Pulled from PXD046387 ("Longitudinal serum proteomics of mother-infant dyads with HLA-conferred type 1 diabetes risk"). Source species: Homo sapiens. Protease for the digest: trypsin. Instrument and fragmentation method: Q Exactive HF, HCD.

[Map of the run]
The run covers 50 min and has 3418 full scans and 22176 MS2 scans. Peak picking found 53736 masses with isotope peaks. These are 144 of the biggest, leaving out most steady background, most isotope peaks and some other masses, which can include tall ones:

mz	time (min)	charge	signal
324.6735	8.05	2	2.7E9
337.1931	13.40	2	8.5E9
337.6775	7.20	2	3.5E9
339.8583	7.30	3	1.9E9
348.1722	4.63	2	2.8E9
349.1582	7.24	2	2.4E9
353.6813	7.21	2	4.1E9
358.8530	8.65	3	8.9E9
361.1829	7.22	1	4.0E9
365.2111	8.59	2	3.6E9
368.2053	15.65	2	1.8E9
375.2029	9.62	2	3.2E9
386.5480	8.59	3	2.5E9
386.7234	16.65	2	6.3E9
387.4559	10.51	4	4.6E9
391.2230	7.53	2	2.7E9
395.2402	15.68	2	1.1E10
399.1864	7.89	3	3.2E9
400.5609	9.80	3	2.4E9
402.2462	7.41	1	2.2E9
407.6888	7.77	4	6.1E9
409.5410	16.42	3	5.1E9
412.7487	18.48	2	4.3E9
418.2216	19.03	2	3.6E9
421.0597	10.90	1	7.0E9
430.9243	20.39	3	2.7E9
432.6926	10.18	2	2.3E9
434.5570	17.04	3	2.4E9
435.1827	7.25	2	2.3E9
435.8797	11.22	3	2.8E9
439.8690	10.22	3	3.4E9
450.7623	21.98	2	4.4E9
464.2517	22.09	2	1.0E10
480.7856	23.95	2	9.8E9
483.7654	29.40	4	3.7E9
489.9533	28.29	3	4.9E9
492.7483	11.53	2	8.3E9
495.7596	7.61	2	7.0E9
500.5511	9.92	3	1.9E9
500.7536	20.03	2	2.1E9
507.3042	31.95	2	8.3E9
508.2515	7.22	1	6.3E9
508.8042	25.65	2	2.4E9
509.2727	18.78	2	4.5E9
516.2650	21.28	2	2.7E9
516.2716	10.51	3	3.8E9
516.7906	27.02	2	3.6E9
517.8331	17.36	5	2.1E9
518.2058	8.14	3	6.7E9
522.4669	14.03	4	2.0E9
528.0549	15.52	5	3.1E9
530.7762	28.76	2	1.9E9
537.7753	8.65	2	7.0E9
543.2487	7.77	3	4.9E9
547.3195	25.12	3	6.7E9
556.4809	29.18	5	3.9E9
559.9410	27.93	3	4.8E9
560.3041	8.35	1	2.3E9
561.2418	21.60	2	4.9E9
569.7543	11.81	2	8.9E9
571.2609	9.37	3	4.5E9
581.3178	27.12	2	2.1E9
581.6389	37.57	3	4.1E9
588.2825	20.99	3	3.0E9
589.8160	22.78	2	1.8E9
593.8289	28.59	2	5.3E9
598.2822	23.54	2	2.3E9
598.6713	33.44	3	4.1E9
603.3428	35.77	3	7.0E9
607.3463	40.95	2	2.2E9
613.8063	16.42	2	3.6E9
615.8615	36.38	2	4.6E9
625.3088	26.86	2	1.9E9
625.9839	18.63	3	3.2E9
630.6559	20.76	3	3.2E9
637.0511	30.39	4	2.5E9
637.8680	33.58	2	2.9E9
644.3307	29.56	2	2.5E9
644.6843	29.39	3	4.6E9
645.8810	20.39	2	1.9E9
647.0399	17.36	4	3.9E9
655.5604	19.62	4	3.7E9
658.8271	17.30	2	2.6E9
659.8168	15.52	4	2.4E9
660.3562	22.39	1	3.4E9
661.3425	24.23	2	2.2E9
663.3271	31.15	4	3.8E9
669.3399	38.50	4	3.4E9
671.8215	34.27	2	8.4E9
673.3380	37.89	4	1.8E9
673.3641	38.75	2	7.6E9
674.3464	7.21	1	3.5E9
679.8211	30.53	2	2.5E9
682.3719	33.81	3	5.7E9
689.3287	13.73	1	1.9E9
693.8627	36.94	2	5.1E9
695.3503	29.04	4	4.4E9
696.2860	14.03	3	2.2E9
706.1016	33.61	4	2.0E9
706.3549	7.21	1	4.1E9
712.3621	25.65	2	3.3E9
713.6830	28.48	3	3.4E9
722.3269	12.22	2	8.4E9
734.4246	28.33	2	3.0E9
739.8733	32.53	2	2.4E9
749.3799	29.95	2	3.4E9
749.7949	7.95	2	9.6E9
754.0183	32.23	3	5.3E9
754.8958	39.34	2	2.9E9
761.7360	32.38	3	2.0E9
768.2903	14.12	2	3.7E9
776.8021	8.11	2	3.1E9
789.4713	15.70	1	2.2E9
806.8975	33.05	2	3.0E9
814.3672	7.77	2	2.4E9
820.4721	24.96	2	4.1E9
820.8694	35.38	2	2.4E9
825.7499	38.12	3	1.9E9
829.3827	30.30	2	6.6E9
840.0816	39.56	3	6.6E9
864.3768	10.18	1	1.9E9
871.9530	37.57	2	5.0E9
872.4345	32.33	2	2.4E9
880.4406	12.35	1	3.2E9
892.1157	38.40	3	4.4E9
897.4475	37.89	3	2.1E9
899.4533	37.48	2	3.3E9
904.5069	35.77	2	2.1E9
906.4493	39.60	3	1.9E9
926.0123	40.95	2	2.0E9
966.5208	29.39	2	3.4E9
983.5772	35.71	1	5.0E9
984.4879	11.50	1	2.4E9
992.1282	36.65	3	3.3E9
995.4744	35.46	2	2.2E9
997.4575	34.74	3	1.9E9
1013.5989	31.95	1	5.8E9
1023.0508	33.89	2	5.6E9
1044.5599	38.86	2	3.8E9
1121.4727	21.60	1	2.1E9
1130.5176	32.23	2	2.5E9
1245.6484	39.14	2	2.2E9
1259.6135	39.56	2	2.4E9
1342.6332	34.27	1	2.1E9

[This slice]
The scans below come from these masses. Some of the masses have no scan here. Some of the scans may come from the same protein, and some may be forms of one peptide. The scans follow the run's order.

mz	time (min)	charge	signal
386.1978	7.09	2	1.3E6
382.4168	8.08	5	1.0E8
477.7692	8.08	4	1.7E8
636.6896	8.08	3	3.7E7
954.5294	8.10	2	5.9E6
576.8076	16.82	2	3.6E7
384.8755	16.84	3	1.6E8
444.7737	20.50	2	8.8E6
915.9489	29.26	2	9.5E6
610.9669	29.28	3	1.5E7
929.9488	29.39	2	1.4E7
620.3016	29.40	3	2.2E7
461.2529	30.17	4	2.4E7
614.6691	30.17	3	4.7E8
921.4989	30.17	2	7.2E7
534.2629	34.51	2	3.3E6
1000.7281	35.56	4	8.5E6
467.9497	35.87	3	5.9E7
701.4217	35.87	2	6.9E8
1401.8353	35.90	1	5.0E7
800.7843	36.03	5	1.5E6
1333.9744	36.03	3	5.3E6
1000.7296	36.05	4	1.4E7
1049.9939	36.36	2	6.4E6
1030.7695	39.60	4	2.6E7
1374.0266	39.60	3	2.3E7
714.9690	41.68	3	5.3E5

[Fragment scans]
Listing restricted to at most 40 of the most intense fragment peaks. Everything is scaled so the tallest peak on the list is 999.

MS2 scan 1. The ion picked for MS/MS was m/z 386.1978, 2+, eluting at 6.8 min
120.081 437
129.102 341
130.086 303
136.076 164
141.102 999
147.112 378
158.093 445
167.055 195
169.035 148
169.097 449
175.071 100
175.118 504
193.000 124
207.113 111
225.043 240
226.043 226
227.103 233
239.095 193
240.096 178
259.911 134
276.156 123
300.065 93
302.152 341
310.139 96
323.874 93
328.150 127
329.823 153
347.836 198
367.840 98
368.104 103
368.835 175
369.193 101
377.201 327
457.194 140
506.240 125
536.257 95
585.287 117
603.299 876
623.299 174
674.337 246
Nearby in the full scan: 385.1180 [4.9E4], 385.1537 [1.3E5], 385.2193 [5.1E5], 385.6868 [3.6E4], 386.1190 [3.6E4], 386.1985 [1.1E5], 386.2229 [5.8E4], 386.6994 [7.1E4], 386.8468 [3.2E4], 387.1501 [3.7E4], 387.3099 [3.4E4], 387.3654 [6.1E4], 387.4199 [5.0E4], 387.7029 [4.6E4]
Fragment ions:
y1: 147.11
y2: 276.16
y3: 377.20
y4: 506.24
y5: 603.30
y5++: 302.15
y6: 674.34
b2: 169.10
y1-H2O: 129.10
y1-NH3: 130.09
y5-H2O: 585.29
a2: 141.10
internal PE: 227.10
internal PET-H2O: 310.14
internal PET: 328.15
internal PETE: 457.19
Peptide matches:
1. PAPETEK (prob. 0.99)

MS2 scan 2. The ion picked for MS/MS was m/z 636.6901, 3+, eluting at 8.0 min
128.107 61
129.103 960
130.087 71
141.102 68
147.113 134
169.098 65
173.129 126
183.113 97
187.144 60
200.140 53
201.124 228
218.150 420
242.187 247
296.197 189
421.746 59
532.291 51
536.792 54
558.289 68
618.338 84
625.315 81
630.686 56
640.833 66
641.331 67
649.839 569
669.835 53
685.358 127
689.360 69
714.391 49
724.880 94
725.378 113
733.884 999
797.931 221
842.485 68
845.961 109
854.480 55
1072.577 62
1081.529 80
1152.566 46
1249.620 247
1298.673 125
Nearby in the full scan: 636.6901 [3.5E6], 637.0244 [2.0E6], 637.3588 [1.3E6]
Fragment ions:
y1: 147.11
y2: 218.15
y5: 558.29
y6: 714.39
y7: 842.49
y7++: 421.75
y9: 1072.58
y9++: 536.79
y11: 1298.67
y11++: 649.84
y12++: 685.36
y13++: 733.88
y14++: 797.93
y14+++: 532.29
y15++: 854.48
b2: 201.12
b15++: 845.96
y1-H2O: 129.10
y1-NH3: 130.09
y2-H2O: 200.14
y11-H2O++: 640.83
y11-NH3++: 641.33
y13-H2O++: 724.88
y13-NH3++: 725.38
b2-H2O: 183.11
b3-H2O: 296.20
a2: 173.13
parent-H2O+++: 630.69
internal PA-CO: 141.10
internal PA: 169.10
internal IK: 242.19
Peptide matches:
1. VTIKPAPETEKRPQDAK (prob. 0.99)

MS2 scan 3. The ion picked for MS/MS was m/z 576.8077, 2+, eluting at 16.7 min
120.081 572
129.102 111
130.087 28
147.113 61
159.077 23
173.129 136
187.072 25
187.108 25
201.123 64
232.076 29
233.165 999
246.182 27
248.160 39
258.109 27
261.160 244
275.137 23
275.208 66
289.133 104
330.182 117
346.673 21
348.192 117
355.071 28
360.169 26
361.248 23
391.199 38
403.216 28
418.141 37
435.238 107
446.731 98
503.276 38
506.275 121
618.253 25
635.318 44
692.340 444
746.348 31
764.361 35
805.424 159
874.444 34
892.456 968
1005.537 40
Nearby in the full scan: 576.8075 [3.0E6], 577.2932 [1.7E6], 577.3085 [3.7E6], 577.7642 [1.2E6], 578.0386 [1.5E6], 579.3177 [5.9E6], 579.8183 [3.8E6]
Fragment ions:
y1: 147.11
y2: 275.21
y3: 435.24
y4: 506.28
y5: 635.32
y6: 692.34
y6++: 346.67
y7: 805.42
y7++: 403.22
y8: 892.46
y8++: 446.73
y9: 1005.54
y9++: 503.28
b2: 261.16
b3: 348.19
y1-H2O: 129.10
y1-NH3: 130.09
y8-H2O: 874.44
b3-H2O: 330.18
a2: 233.17
internal GE-CO: 159.08
internal IS-CO: 173.13
internal GE: 187.07
internal IS: 201.12
internal AC(+57.02): 232.08
internal GEA: 258.11
internal C(+57.02)K: 289.13
internal AC(+57.02)K: 360.17
internal GEAC(+57.02): 418.14
immonium F: 120.08
Peptide matches:
1. FISLGEAC(+57.02)KK (prob. 0.99)

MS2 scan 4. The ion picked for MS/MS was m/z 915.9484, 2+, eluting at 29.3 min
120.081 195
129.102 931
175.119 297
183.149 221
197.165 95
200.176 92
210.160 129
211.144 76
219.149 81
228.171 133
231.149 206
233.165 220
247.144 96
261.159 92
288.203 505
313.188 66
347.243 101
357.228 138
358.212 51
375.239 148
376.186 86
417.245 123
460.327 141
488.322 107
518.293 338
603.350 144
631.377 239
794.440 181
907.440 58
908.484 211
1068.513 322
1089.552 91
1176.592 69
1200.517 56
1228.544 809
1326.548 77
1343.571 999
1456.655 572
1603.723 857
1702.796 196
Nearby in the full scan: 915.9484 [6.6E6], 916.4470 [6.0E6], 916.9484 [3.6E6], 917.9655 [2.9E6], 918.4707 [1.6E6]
Fragment ions:
y1: 175.12
y2: 288.20
y3: 417.25
y4: 518.29
y5: 631.38
y6: 794.44
y7: 908.48
y8: 1068.51
y9: 1228.54
y10: 1343.57
y11: 1456.66
y12: 1603.72
y13: 1702.80
b2: 228.17
b3: 375.24
b4: 488.32
b5: 603.35
b9: 1200.52
y10-NH3: 1326.55
b2-H2O: 210.16
b2-NH3: 211.14
b3-H2O: 357.23
b3-NH3: 358.21
a2: 200.18
a3: 347.24
a4: 460.33
parent-NH3++: 907.44
internal VF-CO: 219.15
internal FL-CO: 233.17
internal VF: 247.14
internal FL: 261.16
internal FLD: 376.19
immonium F: 120.08
Peptide matches:
1. KVFLDC(+57.02)C(+57.02)NYITELR (prob. 0.99)

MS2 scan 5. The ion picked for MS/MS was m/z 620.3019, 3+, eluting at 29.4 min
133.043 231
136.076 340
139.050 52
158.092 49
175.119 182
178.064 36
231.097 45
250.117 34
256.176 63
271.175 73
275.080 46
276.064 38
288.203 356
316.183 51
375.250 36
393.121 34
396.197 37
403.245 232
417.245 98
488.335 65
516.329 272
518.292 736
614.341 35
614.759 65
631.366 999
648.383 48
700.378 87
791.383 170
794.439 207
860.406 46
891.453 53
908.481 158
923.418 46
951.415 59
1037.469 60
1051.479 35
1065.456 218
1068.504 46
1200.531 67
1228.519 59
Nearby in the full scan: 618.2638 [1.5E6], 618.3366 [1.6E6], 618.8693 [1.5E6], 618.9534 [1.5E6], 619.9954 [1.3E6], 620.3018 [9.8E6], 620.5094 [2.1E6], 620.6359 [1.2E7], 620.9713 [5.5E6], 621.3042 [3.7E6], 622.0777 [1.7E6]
Against scan 4, this peptide measures about 28.00 Da heavier. Recurring here: scan 4's y1, y2, y3, y4, y5, y6, y7 and y8. Moved by the same mass: that scan's b9 to 1228.52.
Fragment ions:
y1: 175.12
y2: 288.20
y3: 417.25
y4: 518.29
y5: 631.37
y6: 794.44
y7: 908.48
y8: 1068.50
b6: 791.38
b6++: 396.20
b7: 951.42
b8: 1065.46
b9: 1228.52
b9++: 614.76
y1-NH3: 158.09
y2-NH3: 271.18
y5-NH3: 614.34
y7-NH3: 891.45
y8-NH3: 1051.48
internal TE: 231.10
internal C(+57.02)N: 275.08
internal DC(+57.02): 276.06
immonium C(cam): 133.04
immonium Y: 136.08
Peptide matches:
1. (+27.99)-KVFLDC(+57.02)C(+57.02)NYITELR (prob. 0.85)

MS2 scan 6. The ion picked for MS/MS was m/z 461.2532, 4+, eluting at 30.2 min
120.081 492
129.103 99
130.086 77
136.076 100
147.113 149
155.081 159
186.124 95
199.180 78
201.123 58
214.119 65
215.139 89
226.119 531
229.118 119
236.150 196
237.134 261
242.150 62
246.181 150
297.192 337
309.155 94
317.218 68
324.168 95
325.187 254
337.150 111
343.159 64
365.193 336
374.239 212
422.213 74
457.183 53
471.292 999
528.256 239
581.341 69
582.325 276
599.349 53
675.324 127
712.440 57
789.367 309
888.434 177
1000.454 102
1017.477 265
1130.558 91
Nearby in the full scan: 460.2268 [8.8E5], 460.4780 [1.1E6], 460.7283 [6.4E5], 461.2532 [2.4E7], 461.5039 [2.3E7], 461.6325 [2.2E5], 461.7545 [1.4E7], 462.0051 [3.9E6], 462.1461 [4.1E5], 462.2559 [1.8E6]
Fragment ions:
y1: 147.11
y2: 246.18
y3: 317.22
y4: 374.24
y5: 471.29
y5++: 236.15
y6: 599.35
y7: 712.44
b2: 237.13
b3: 365.19
b4: 528.26
b5: 675.32
b6: 789.37
b7: 888.43
b8: 1017.48
b9: 1130.56
y1-H2O: 129.10
y1-NH3: 130.09
y6-NH3: 582.33
b8-NH3: 1000.45
internal PG: 155.08
internal NV-CO: 186.12
internal VE-CO: 201.12
internal NV: 214.12
internal QP: 226.12
internal VE: 229.12
internal IQ: 242.15
internal PGAV: 325.19
internal NVE: 343.16
immonium F: 120.08
immonium Y: 136.08
Peptide matches:
1. VHQYFNVELIQPGAVK (prob. 0.99)

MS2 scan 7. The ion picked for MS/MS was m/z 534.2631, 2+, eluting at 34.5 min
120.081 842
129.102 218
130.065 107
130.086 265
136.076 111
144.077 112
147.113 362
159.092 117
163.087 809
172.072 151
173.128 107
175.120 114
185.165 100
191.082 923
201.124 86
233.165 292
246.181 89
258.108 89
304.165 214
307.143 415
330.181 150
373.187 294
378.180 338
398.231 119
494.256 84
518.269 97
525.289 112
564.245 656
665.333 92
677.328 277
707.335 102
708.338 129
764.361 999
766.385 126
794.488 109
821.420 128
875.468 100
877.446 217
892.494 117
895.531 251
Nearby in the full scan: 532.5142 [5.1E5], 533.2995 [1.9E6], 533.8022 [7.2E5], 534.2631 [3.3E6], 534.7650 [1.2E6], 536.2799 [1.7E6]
Fragment ions:
y1: 147.11
y2: 307.14
y3: 378.18
y5: 564.25
y6: 677.33
y7: 764.36
y8: 877.45
b1: 191.08
b2: 304.17
y1-H2O: 129.10
y1-NH3: 130.09
b3-H2O: 373.19
a1: 163.09
internal IS-CO: 173.13
internal IS: 201.12
internal GEA: 258.11
immonium F: 120.08
Peptide matches:
1. (+43.01)-FISLGEAC(+57.02)K (prob. 0.90)

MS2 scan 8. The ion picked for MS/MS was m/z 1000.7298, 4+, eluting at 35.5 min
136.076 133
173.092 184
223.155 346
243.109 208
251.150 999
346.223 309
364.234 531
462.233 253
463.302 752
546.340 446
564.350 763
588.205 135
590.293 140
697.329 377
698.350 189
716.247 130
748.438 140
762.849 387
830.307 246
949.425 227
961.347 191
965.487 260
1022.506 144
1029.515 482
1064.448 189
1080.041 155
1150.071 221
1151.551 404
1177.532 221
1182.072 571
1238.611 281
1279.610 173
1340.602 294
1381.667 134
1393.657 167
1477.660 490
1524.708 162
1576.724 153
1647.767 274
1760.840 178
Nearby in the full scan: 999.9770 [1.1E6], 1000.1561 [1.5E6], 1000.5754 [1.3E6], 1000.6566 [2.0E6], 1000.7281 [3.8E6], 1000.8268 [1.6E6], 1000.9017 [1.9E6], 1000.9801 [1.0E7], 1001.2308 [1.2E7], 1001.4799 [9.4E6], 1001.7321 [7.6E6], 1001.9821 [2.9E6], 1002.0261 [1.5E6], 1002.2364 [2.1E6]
Fragment ions:
y3: 462.23
y4: 590.29
y7: 949.43
y8: 1064.45
y9: 1177.53
y10: 1340.60
y11: 1477.66
y12: 1576.72
y13: 1647.77
y14: 1760.84
y17++: 1029.52
y18++: 1080.04
y20++: 1182.07
y21++: 1238.61
b2: 251.15
b3: 364.23
b4: 463.30
b5: 564.35
b7: 748.44
b9: 965.49
b10: 1022.51
b11: 1151.55
b12: 1279.61
b13: 1393.66
b13++: 697.33
b14: 1524.71
b14++: 762.85
y20-CH4SO++: 1150.07
b3-H2O: 346.22
b5-H2O: 546.34
a2: 223.16
internal QN: 243.11
internal PSGC(+57.02)GE: 588.21
immonium Y: 136.08
Peptide matches:
1. HLIVTPSGC(+57.02)GEQNMIGM(+15.99)TPTVIAVHYLDETEQWEK (prob. 0.99)

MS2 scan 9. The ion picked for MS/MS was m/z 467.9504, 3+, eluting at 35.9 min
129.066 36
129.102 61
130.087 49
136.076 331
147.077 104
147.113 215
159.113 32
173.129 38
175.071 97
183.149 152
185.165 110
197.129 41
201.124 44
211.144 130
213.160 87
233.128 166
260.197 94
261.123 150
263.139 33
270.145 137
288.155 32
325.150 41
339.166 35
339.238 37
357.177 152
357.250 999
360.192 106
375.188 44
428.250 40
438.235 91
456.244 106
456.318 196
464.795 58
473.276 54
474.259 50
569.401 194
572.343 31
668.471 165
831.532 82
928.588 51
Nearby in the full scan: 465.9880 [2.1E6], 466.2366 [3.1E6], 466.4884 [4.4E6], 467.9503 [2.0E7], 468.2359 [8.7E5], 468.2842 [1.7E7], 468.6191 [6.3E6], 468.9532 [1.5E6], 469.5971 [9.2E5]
Fragment ions:
y1: 147.11
y2: 260.20
y3: 357.25
y4: 456.32
y5: 569.40
y6: 668.47
y7: 831.53
y8: 928.59
y8++: 464.80
b2: 175.07
b3: 288.16
b4: 375.19
b5: 474.26
y1-H2O: 129.10
y1-NH3: 130.09
y3-H2O: 339.24
b3-H2O: 270.15
b4-H2O: 357.18
b5-H2O: 456.24
a2: 147.08
internal SL-CO: 173.13
internal PL-CO: 183.15
internal VI-CO: 185.17
internal VP: 197.13
internal SL: 201.12
internal PL: 211.14
internal VI: 213.16
internal PY-CO: 233.13
internal PY: 261.12
internal YV: 263.14
internal VPY: 360.19
internal PYVI: 473.28
internal PYVIV: 572.34
immonium Y: 136.08
Peptide matches:
1. SSLSVPYVIVPLK (prob. 0.99)

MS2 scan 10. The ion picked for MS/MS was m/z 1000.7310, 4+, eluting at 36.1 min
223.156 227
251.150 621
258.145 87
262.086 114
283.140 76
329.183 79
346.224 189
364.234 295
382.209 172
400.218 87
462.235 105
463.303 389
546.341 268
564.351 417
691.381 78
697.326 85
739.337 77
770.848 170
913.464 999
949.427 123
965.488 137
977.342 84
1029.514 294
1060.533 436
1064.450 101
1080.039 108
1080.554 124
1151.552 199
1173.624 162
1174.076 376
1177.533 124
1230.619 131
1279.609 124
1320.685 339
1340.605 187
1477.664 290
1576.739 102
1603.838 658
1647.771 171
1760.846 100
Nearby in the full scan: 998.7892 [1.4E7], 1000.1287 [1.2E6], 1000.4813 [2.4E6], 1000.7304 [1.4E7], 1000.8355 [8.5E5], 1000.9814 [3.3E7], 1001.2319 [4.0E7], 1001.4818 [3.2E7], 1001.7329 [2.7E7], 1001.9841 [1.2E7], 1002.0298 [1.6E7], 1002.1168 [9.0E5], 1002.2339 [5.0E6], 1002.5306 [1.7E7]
Same precursor as scan 8. A modification may sit on another residue here, which would move the fragments between the two sites. The peaks in common include that scan's y9, y10, y11, y12, y13, y14, y17++ and y18++.
Fragment ions:
y3: 462.24
y7: 949.43
y8: 1064.45
y9: 1177.53
y10: 1340.61
y11: 1477.66
y11++: 739.34
y12: 1576.74
y13: 1647.77
y14: 1760.85
y17++: 1029.51
y18++: 1080.04
y20++: 1174.08
y21++: 1230.62
b2: 251.15
b3: 364.23
b4: 463.30
b5: 564.35
b9: 965.49
b11: 1151.55
b12: 1279.61
b13++: 697.33
b14++: 770.85
y2-H2O: 258.15
b3-H2O: 346.22
b5-H2O: 546.34
a2: 223.16
internal NM(+15.99): 262.09
Peptide matches:
1. HLIVTPSGC(+57.02)GEQNM(+15.99)IGMTPTVIAVHYLDETEQWEK (prob. 0.99)

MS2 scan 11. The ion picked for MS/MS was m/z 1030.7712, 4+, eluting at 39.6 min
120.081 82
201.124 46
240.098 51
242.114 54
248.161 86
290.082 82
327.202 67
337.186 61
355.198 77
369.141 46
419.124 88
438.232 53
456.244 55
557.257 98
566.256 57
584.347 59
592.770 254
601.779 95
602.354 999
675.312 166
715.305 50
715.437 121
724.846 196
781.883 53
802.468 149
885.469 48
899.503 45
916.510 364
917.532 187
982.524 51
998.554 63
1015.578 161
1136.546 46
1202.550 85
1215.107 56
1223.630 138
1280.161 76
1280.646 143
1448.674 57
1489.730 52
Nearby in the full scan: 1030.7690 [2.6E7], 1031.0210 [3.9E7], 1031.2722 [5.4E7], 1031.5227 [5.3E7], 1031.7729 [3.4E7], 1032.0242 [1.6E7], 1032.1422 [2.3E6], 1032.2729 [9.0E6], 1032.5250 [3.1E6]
Fragment ions:
y2: 248.16
y6: 602.35
y7: 715.44
y8: 802.47
y9: 916.51
y10: 1015.58
b6: 715.31
b10++: 566.26
b11: 1202.55
b11++: 601.78
b12++: 675.31
b13: 1448.67
b13++: 724.85
b22++: 1223.63
b23++: 1280.16
y10-NH3: 998.55
b10-H2O++: 557.26
b11-H2O++: 592.77
b22-NH3++: 1215.11
internal IS: 201.12
internal PGS: 242.11
internal C(+57.02)E: 290.08
internal SLPG: 355.20
internal C(+57.02)EE: 419.12
internal PGSIT: 456.24
immonium F: 120.08
Peptide matches:
1. NNNEKDMALTAFVLISLQEAKDIC(+57.02)EEQVNSLPGSITK (prob. 0.90)

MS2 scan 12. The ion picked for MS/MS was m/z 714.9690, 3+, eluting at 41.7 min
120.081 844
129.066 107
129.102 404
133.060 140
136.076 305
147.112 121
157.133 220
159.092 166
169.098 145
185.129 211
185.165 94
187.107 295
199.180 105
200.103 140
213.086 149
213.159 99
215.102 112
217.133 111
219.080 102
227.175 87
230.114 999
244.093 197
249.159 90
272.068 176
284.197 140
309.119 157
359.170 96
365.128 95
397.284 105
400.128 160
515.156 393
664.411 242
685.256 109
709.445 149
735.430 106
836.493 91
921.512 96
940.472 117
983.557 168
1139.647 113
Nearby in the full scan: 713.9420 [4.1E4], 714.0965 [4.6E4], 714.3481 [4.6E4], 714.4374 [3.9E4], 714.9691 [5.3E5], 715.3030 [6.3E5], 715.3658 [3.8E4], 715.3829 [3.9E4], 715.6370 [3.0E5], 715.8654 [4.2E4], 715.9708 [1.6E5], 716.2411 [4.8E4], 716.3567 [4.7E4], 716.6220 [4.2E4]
Fragment ions:
y1: 133.06
y2: 230.11
b3: 400.13
b4: 515.16
b6: 685.26
y2-NH3: 213.09
b2-NH3: 272.07
internal FGC(+57.02): 365.13
immonium F: 120.08
Peptide matches:
1. QC(+57.02)Q(-17.03)DLGAFTESMVVFGC(+57.02)PN (prob. 0.30)
2. Q(-17.03)C(+57.02)QDLGAFTESMVVFGC(+57.02)PN (prob. 0.10)
Too few site-determining ions to place the modification firmly.

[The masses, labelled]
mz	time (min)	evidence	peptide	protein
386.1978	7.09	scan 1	PAPETEK	C3
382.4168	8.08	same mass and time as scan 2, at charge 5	VTIKPAPETEKRPQDAK	C3
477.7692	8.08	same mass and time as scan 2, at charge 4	VTIKPAPETEKRPQDAK	C3
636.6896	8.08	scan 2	VTIKPAPETEKRPQDAK	C3
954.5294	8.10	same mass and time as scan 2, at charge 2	VTIKPAPETEKRPQDAK	C3
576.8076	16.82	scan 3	FISLGEAC(+57.02)KK	C3
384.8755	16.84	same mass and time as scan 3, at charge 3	FISLGEAC(+57.02)KK	C3
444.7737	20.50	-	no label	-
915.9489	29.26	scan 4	KVFLDC(+57.02)C(+57.02)NYITELR	C3
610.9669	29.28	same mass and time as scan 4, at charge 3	KVFLDC(+57.02)C(+57.02)NYITELR	C3
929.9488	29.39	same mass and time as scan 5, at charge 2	(+27.99)-KVFLDC(+57.02)C(+57.02)NYITELR	C3
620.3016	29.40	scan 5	(+27.99)-KVFLDC(+57.02)C(+57.02)NYITELR	C3
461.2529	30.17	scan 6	VHQYFNVELIQPGAVK	C3
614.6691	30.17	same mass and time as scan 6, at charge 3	VHQYFNVELIQPGAVK	C3
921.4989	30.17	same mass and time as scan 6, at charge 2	VHQYFNVELIQPGAVK	C3
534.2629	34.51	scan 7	(+43.01)-FISLGEAC(+57.02)K	C3
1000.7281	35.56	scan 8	HLIVTPSGC(+57.02)GEQNMIGM(+15.99)TPTVIAVHYLDETEQWEK	C3
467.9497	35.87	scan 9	SSLSVPYVIVPLK	C3
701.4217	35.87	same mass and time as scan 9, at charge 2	SSLSVPYVIVPLK	C3
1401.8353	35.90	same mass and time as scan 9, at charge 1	SSLSVPYVIVPLK	C3
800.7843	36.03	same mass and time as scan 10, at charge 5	HLIVTPSGC(+57.02)GEQNM(+15.99)IGMTPTVIAVHYLDETEQWEK	C3
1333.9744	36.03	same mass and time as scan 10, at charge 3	HLIVTPSGC(+57.02)GEQNM(+15.99)IGMTPTVIAVHYLDETEQWEK	C3
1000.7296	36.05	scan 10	HLIVTPSGC(+57.02)GEQNM(+15.99)IGMTPTVIAVHYLDETEQWEK	C3
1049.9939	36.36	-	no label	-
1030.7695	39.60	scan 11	NNNEKDMALTAFVLISLQEAKDIC(+57.02)EEQVNSLPGSITK	C3
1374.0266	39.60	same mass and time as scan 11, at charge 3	NNNEKDMALTAFVLISLQEAKDIC(+57.02)EEQVNSLPGSITK	C3
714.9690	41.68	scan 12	QC(+57.02)Q(-17.03)DLGAFTESMVVFGC(+57.02)PN (only a guess)	C3, if the peptide is right

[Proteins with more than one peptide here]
- Scans 1, 2, 3, 4, 5, 6, 7, 8, 9, 10 and 11: 9 peptides of Complement C3 (C3, P01024). These scans cover residues 713-735, 892-904, 1002-1036, 1135-1171, 1365-1381 and 1463-1478 of its 1663 residues. Scan 12 may belong here too.